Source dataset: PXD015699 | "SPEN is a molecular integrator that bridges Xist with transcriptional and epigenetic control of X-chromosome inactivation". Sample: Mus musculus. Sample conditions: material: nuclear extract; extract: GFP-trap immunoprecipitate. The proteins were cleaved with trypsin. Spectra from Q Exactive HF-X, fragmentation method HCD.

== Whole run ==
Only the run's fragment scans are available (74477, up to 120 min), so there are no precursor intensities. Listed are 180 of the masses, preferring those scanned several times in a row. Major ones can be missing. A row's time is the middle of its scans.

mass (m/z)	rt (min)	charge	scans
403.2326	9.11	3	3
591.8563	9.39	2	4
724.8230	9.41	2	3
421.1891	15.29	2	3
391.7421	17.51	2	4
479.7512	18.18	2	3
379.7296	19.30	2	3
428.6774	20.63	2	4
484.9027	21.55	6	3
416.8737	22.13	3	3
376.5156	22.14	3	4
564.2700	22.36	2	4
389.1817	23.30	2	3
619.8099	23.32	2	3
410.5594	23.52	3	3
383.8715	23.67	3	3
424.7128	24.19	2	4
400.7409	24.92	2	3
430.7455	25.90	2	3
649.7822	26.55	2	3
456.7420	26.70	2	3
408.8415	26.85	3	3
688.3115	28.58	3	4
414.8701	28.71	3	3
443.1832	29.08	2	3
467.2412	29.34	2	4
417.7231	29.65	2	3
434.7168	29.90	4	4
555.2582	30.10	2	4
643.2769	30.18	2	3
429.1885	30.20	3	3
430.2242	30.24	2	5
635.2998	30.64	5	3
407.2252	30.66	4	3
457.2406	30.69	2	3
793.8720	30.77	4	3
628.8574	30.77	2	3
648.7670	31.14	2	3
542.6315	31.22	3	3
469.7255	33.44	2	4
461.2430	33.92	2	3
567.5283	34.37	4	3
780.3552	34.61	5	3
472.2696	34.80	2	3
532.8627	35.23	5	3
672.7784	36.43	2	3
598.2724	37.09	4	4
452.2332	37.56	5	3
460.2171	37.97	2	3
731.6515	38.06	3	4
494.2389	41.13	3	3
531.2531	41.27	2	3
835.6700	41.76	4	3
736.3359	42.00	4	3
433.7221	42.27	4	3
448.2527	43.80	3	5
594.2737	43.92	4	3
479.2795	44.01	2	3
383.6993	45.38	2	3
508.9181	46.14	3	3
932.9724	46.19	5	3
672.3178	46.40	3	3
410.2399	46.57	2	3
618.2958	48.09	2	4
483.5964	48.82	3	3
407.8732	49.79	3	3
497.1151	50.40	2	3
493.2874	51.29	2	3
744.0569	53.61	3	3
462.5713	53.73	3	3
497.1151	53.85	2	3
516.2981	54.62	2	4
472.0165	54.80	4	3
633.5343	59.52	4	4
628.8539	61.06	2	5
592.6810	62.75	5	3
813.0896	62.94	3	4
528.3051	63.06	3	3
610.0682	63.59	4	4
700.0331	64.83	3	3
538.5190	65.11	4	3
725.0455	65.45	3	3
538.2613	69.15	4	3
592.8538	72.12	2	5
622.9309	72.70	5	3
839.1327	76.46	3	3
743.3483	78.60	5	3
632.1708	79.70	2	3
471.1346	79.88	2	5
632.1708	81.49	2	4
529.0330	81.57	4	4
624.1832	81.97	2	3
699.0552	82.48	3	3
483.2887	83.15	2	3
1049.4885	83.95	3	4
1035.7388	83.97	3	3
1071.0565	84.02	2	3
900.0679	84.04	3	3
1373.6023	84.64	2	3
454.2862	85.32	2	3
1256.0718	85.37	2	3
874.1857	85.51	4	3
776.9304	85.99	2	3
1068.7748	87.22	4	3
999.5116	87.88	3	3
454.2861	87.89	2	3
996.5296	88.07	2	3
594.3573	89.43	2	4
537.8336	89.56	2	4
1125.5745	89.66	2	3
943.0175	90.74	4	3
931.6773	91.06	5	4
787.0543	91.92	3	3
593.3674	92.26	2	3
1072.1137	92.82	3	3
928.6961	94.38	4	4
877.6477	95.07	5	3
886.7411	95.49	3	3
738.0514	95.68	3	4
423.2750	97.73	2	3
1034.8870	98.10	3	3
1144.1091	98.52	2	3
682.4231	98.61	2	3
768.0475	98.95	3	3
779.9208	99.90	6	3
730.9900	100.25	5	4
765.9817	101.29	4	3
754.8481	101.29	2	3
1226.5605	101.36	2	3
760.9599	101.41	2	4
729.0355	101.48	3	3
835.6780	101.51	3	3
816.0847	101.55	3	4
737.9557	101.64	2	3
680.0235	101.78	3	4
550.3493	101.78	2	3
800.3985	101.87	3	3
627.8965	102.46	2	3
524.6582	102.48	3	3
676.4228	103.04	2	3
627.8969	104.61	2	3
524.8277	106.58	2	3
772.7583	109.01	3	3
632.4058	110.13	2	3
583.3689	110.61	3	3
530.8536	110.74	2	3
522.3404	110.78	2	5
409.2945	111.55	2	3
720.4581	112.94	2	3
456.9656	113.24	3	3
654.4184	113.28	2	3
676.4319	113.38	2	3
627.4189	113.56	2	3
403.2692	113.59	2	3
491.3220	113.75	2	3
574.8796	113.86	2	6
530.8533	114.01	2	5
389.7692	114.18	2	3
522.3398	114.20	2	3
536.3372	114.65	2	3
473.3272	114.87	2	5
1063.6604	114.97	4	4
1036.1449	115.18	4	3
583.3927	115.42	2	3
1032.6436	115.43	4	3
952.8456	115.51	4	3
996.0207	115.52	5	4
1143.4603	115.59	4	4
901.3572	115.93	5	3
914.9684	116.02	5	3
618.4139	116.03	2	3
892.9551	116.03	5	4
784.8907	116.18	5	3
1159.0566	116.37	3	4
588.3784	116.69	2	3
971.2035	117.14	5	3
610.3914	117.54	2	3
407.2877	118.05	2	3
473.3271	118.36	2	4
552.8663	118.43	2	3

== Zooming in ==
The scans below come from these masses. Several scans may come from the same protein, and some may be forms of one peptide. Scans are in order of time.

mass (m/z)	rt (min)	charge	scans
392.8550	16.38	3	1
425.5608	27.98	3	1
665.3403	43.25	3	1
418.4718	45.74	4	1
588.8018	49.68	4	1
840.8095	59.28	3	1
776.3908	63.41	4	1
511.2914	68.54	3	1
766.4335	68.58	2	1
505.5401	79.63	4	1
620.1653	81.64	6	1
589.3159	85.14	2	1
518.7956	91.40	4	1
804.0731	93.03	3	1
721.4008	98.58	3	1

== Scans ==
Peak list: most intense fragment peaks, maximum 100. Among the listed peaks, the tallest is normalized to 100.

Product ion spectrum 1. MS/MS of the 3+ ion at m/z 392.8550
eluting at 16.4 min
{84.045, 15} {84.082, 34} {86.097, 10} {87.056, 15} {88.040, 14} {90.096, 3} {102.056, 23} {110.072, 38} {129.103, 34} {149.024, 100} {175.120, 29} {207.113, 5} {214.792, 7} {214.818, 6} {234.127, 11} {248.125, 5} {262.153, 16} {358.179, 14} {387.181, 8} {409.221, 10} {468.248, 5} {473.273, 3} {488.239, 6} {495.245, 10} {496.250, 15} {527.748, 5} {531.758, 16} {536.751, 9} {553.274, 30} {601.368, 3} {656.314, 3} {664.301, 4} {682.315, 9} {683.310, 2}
Proposed sequence: NSRHEGSFSR, probability 99%
Source protein: Mediator of RNA polymerase II transcription subunit 26 (Med26, Q7TN02)
Peak labels:
imm. H	110.072
y5	553.274
y1	175.120
imm. E	102.056
y9++	531.758
y2	262.153
a1	87.056
y4	496.250
imm. E-H2O	84.045
b3	358.179
b4	495.245
y3	409.221
y6	682.315
precursor-NH3+++	387.181
y8++	488.239
b4++	248.125
y6-H2O	664.301

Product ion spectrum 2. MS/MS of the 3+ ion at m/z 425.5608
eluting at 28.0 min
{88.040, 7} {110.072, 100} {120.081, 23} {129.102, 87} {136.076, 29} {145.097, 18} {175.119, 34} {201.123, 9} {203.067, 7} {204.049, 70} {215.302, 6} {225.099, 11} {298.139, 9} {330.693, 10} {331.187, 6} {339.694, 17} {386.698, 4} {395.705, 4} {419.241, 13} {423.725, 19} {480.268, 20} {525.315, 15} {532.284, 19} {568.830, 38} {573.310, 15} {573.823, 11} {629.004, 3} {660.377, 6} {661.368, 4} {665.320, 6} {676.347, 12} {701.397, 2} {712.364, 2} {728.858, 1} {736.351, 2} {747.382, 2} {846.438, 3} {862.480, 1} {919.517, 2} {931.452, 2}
Proposed sequence: DSLLGEKGQTAR, probability 99%
Source protein: DNA replication licensing factor MCM7 (Mcm7, Q61881)
Peak labels:
y1	175.119
y9++	480.268
y5	532.284
y8++	423.725
y6++	330.693
b3-H2O	298.139
a1	88.040
b2	203.067
y6	660.377
y7-NH3++	386.698
y8	846.438

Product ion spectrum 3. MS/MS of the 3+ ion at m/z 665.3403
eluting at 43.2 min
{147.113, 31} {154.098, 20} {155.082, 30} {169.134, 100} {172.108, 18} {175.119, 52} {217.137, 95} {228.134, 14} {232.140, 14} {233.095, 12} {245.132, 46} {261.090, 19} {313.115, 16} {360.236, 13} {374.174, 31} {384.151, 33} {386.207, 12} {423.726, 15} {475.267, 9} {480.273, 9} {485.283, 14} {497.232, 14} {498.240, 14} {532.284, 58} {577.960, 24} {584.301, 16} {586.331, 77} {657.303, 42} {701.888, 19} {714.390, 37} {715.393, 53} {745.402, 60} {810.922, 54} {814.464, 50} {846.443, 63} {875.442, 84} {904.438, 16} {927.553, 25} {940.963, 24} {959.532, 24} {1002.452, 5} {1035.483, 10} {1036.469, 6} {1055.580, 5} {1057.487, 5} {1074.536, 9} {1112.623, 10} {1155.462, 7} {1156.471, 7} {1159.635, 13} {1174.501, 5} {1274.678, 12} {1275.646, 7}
Compared with scan 2, this peptide measures about 719.34 Da heavier. Recurring here: scan 2's y1, y5, y8, y8++ and y9++.
Proposed sequence: LMEMSKDSLLGEKGQTAR, probability 99%
Source protein: DNA replication licensing factor MCM7 (Mcm7, Q61881)
Peak labels:
a2	217.137
y16++	875.442
y8	846.443
y14++	745.402
y5	532.284
y15++	810.922
y1	175.119
b2	245.132
b3	374.174
y17++	940.963
y9	959.532
y13++	701.888
int ME	261.090
y8++	423.726
y11	1159.635
y7-H2O++	386.207
y12	1274.678
int ME-CO	233.095
b9	1035.483
y9++	480.273
y4	475.267
y10-NH3	1055.580

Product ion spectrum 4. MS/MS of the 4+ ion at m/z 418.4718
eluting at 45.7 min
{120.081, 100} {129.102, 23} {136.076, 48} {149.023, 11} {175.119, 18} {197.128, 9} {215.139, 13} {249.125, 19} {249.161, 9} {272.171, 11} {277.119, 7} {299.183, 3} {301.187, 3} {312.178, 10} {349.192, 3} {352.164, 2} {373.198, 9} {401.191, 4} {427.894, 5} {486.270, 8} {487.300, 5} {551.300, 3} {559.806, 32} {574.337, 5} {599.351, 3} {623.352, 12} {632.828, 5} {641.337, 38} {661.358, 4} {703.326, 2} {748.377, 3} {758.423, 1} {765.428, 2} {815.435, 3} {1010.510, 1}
Proposed sequence: FELYFRGPSSSKPR, probability 99%
Source protein: DNA replication licensing factor MCM7 (Mcm7, Q61881)
Peak labels:
imm. F	120.081
imm. Y	136.076
y11++	641.337
y10++	559.806
a2	249.125
y1	175.119
y2	272.171
y9++	486.270
b2	277.119
y5	574.337
y11+++	427.894
y4	487.300
y11-NH3++	632.828
y6	661.358
y10-NH3++	551.300
y8	815.435
b8	1010.510
y7	758.423

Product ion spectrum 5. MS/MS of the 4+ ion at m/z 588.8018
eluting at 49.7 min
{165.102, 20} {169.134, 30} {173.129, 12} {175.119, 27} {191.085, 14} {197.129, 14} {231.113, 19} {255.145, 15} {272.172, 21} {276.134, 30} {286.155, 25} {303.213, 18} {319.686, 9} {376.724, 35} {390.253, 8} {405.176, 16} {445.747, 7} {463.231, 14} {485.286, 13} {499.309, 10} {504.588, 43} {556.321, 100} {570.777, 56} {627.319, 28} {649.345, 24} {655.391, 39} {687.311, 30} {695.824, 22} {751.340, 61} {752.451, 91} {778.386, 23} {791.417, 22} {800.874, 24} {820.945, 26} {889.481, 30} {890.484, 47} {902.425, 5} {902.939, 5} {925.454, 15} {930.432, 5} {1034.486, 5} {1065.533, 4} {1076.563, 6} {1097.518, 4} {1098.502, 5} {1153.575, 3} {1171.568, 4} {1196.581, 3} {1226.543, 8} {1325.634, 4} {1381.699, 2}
Proposed sequence: FQEMKIQEHSDQVPVGNIPR, probability 99%
Source protein: DNA replication licensing factor MCM7 (Mcm7, Q61881)
Peak labels:
y5	556.321
b12++	751.340
y6	655.391
y7++	376.724
b2	276.134
b11++	687.311
int VP-CO	169.134
y1	175.119
b13++	800.874
y2	272.172
b3	405.176
y2-NH3	255.145
int VP	197.129
y6-NH3++	319.686

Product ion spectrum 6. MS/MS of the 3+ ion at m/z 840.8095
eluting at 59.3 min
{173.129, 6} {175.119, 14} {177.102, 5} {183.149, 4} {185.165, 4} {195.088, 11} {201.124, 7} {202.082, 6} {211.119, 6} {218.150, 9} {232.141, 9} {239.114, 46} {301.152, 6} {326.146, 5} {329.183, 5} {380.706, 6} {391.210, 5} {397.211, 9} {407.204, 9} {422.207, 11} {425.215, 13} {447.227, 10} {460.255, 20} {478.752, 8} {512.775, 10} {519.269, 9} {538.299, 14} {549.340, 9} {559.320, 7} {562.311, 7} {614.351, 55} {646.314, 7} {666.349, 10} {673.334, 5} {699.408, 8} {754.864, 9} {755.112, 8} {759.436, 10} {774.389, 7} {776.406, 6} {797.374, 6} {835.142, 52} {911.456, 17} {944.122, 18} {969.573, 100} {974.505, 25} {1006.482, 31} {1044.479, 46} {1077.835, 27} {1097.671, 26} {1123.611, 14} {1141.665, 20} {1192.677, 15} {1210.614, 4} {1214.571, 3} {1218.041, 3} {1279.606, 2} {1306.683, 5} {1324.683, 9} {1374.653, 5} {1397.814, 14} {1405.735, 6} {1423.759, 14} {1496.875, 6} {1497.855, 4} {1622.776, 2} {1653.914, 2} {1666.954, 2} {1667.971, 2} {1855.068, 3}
Proposed sequence: HTSVIQSTGLVSNVKPLSLVNQAK, probability 99%
Source protein: Bromodomain adjacent to zinc finger domain protein 2B (Baz2b, A2AUY4)
Peak labels:
y9	969.573
precursor-NH3+++	835.142
b2	239.114
y10	1097.671
y22++	1141.665
y4	460.255
b9	911.456
y13	1397.814
b11	1123.611
b14	1423.759
b5	538.299
b4	425.215
y7	759.436
b9-H2O++	447.227
b10++	512.775
b13	1324.683
y2	218.150
y10++	549.340
b4-H2O	407.204
y13++	699.408
y5	559.320
b11++	562.311
y2-NH3	201.124
int VSN	301.152
a2	211.119
int SN	202.082
y14	1496.875
b14-H2O	1405.735
b13-H2O	1306.683
y3-NH3	329.183
b3	326.146
y18	1855.068

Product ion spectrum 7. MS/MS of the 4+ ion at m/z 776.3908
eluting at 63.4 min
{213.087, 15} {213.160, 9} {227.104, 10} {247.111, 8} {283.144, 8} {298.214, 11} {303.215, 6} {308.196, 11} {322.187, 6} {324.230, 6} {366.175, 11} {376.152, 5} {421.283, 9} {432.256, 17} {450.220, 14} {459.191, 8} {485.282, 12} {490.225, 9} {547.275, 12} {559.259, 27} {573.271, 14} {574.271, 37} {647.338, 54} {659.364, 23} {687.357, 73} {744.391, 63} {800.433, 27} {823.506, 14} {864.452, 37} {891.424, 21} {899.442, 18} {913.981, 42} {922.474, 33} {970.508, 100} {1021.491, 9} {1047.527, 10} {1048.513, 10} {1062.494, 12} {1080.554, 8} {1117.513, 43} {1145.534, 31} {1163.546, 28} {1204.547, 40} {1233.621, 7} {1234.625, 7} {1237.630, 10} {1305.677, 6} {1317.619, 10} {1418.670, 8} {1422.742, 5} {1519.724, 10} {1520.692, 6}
Proposed sequence: AHLDHIPDYTPPLLTTISPEQESDERK, probability 99%
Source protein: CLK4-associating serine/arginine rich protein (Clasrp, Q8CFC7)
Peak labels:
y17++	970.508
b6	687.357
y17+++	647.338
y9	1117.513
y10	1204.547
y15-H2O++	864.452
b5	574.271
b10-H2O	1145.534
b10	1163.546
y9++	559.259
a6	659.364
y7	891.424
b8	899.442
y3	432.256
int PD	213.087
b8++	450.220
b10-H2O++	573.271
y4	547.275
b9	1062.494
int PPL	308.196
int HLD	366.175
y11	1317.619
int PE	227.104
y13	1519.724
int PPLL	421.283
y12	1418.670
b3	322.187
int PLL	324.230
y2	303.215
int PDY	376.152

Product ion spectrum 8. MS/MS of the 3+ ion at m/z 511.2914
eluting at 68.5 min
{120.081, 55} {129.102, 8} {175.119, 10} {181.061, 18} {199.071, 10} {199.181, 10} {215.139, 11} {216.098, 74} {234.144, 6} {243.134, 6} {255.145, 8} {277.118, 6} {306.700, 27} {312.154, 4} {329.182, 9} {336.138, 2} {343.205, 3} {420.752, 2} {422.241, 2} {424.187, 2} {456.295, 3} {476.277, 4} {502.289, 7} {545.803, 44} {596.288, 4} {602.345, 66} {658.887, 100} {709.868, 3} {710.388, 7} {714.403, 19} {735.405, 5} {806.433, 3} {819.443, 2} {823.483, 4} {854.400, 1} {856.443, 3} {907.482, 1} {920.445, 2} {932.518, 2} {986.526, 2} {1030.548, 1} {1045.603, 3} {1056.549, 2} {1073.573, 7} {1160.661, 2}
Proposed sequence: SQLLSYIDRLAPR, probability 99%
Source protein: DNA replication licensing factor MCM7 (Mcm7, Q61881)
Peak labels:
y11++	658.887
b2	216.098
y10++	602.345
y9++	545.803
y5++	306.700
y12-NH3++	714.403
y1	175.119
b2-NH3	199.071
b3	329.182
y2-NH3	255.145
y8++	502.289
y6-NH3	710.388
y9-NH3	1073.573
y7-NH3	823.483
b3-NH3	312.154
y4	456.295
y3	343.205
y7++	420.752

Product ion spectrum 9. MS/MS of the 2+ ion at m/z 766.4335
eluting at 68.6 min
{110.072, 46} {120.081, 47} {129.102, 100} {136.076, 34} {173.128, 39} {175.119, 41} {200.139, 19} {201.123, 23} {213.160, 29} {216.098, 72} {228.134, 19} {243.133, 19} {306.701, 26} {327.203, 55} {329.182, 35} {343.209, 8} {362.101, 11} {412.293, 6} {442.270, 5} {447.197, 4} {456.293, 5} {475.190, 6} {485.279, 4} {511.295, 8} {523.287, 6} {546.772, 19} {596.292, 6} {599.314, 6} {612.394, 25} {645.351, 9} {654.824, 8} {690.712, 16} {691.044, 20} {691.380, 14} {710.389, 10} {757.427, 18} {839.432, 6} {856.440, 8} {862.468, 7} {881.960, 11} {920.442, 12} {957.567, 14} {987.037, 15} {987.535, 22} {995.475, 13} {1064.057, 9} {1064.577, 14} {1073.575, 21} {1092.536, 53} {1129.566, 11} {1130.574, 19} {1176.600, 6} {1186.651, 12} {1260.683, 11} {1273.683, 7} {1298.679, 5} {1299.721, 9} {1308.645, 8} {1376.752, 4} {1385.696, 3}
The same neutral mass as scan 8, in a different charge state and at about the same time. The peaks in common include that scan's b2, b3, y1, y3 and y4.
Proposed sequence: SQLLSYIDRLAPR, probability 99%
Source protein: DNA replication licensing factor MCM7 (Mcm7, Q61881)
Peak labels:
b2	216.098
y1	175.119
b3	329.182
imm. Y	136.076
y5	612.394
y9-NH3	1073.575
precursor-H2O++	757.427
y10-NH3	1186.651
b11	1260.683
y6-NH3	710.389
y3	343.209
b4	442.270
y4	456.293

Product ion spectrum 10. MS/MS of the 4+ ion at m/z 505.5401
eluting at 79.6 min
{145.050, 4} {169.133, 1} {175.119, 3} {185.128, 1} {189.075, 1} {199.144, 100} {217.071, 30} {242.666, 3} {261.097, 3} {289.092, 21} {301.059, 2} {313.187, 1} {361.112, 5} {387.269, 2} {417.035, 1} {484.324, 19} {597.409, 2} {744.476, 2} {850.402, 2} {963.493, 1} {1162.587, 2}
Proposed sequence: IAQPGDHVSVTGIFLPVLR, probability 90%
Source protein: DNA replication licensing factor MCM7 (Mcm7, Q61881)
Peak labels:
y4	484.324
y4++	242.666
y1	175.119
b12	1162.587
y5	597.409
y6	744.476
y3	387.269
b2	185.128
b3	313.187

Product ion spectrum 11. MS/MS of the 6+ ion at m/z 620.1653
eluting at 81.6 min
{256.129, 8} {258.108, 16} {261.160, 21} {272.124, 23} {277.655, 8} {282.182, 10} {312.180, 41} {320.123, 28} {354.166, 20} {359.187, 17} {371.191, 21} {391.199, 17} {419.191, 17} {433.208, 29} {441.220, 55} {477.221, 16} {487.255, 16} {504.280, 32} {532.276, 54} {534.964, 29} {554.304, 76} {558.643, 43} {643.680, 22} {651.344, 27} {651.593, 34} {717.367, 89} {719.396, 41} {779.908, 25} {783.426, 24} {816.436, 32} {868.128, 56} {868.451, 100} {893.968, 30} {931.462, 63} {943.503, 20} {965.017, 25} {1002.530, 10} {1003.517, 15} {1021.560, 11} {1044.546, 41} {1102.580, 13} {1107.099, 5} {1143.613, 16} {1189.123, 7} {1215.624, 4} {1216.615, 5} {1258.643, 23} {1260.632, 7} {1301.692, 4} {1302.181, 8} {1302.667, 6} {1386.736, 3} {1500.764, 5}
Proposed sequence: LFGDVVQELLPEYKEKEVVNKDVLDVYIEHR, probability 99%
Source protein: DNA replication licensing factor MCM7 (Mcm7, Q61881)
Peak labels:
y5	717.367
y4	554.304
y7	931.462
y21+++	868.128
y3	441.220
b5	532.276
y8	1044.546
y2	312.180
y6	816.436
a5	504.280
b4	433.208
int FGD	320.123
int GDV	272.124
y10	1258.643
int QEL	371.191
b2	261.160
y23+++	943.503
y5++	359.187
int FGDV	419.191
y9	1143.613
int QE	258.108
y4++	277.655
y18++	1107.099
y11	1386.736

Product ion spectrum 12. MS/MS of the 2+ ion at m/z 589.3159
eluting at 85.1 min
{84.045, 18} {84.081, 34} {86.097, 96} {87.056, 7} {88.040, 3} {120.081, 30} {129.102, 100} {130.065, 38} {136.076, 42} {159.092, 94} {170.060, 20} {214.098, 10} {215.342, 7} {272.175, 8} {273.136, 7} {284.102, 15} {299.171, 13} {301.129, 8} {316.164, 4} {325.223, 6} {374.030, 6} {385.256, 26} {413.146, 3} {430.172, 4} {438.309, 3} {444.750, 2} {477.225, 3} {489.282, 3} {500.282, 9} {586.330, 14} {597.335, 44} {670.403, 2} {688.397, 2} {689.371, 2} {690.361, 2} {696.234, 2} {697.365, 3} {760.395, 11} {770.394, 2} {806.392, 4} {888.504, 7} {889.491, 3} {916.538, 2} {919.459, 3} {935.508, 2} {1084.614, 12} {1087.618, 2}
Proposed sequence: no confident match

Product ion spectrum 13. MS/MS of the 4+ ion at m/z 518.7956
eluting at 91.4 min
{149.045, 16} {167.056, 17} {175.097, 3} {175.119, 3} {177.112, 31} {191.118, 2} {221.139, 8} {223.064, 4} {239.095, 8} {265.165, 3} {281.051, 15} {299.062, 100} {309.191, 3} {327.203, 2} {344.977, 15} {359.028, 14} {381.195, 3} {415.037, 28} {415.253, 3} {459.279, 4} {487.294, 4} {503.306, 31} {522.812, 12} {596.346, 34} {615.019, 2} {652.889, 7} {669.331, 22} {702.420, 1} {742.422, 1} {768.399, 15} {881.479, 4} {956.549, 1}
Proposed sequence: TQRPADVIFATIRELVSR, probability 90%
Source protein: DNA replication licensing factor MCM7 (Mcm7, Q61881)
Peak labels:
y10++	596.346
b6	669.331
b7	768.399
y9++	522.812
y11++	652.889
y8++	487.294
b8	881.479
y1	175.119
y16+++	615.019
y6-NH3	742.422
y12++	702.420
y8-NH3	956.549

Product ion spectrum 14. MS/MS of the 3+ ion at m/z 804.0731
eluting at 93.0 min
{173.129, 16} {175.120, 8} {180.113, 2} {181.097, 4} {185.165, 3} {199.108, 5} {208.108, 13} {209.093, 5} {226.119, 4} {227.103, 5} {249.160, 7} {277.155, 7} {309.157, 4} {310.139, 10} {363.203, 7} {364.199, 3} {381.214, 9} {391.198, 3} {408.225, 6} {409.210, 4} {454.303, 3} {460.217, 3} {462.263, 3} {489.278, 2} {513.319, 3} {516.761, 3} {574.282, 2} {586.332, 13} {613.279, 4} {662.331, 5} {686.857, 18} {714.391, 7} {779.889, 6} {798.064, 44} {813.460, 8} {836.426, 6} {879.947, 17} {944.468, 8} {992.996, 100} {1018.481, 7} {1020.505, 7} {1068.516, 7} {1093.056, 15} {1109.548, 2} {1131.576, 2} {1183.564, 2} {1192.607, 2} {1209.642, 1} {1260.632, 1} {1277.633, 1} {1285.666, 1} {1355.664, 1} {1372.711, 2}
Proposed sequence: QPTVPESLADYITAAYVEMRR, probability 99%
Source protein: DNA replication licensing factor MCM7 (Mcm7, Q61881)
Peak labels:
y17++	992.996
y11++	686.857
y15++	879.947
y19++	1093.056
b2-H2O	208.108
b3-NH3	310.139
y16++	944.468
y1	175.120
int YI	277.155
int YI-CO	249.160
b10-H2O	1020.505
y14++	836.426
b4-H2O	408.225
y13++	779.889
b2-NH3	209.093
int PE	227.103
int PT	199.108
b2	226.119
b4-NH3	409.210
int PT-H2O	181.097
b3-H2O	309.157
y3	462.263
b11-H2O	1183.564
b20-H2O++	1109.548
y11	1372.711
y10-NH3	1192.607
y4-NH3	574.282
y10	1209.642

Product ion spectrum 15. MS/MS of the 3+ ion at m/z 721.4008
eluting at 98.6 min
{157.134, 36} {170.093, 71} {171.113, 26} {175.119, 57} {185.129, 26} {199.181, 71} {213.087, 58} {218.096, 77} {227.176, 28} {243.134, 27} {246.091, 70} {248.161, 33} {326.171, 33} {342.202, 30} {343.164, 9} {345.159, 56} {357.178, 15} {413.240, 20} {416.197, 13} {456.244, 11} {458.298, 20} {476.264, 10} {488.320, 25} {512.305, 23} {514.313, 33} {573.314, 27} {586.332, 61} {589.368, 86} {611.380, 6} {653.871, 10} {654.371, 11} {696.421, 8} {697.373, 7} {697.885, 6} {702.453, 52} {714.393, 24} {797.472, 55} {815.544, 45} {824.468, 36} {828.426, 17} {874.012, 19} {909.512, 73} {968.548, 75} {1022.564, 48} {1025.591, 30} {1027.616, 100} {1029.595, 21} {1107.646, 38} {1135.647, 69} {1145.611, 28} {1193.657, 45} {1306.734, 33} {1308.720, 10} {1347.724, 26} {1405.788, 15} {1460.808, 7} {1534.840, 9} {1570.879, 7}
Proposed sequence: NMVAVLEVISSLERYPITK, probability 99%
Source protein: Mediator of RNA polymerase II transcription subunit 26 (Med26, Q7TN02)
Peak labels:
a2	218.096
y16++	909.512
b2	246.091
b3	345.159
y10	1193.657
y14++	824.468
y2	248.161
y11	1306.734
int VLE	342.202
y4	458.298
int AVLE	413.240
y15++	874.012
y12	1405.788
b4	416.197
y11++ isotope	654.371
y11++	653.871
y13	1534.840

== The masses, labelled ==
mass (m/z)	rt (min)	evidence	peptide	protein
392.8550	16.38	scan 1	NSRHEGSFSR	Med26
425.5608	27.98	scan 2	DSLLGEKGQTAR	Mcm7
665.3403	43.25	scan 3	LMEMSKDSLLGEKGQTAR	Mcm7
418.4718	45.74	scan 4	FELYFRGPSSSKPR	Mcm7
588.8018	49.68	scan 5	FQEMKIQEHSDQVPVGNIPR	Mcm7
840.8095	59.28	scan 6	HTSVIQSTGLVSNVKPLSLVNQAK	Baz2b
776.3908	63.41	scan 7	AHLDHIPDYTPPLLTTISPEQESDERK	Clasrp
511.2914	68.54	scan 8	SQLLSYIDRLAPR	Mcm7
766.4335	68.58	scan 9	SQLLSYIDRLAPR	Mcm7
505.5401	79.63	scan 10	IAQPGDHVSVTGIFLPVLR	Mcm7
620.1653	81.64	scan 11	LFGDVVQELLPEYKEKEVVNKDVLDVYIEHR	Mcm7
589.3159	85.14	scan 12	unassigned	-
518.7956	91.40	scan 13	TQRPADVIFATIRELVSR	Mcm7
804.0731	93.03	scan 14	QPTVPESLADYITAAYVEMRR	Mcm7
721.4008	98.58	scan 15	NMVAVLEVISSLERYPITK	Med26

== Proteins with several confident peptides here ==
- Scans 1 and 15: 2 peptides of Mediator of RNA polymerase II transcription subunit 26 (Med26, Q7TN02). These scans cover residues 27-45 and 277-286 of its 588 residues.
- Scans 2, 3, 4, 5, 8, 9, 10, 11, 13 and 14: 9 peptides of DNA replication licensing factor MCM7 (Mcm7, Q61881). These scans cover residues 76-106, 134-147, 232-251, 264-282, 388-400, 570-590 and 636-671 of its 719 residues.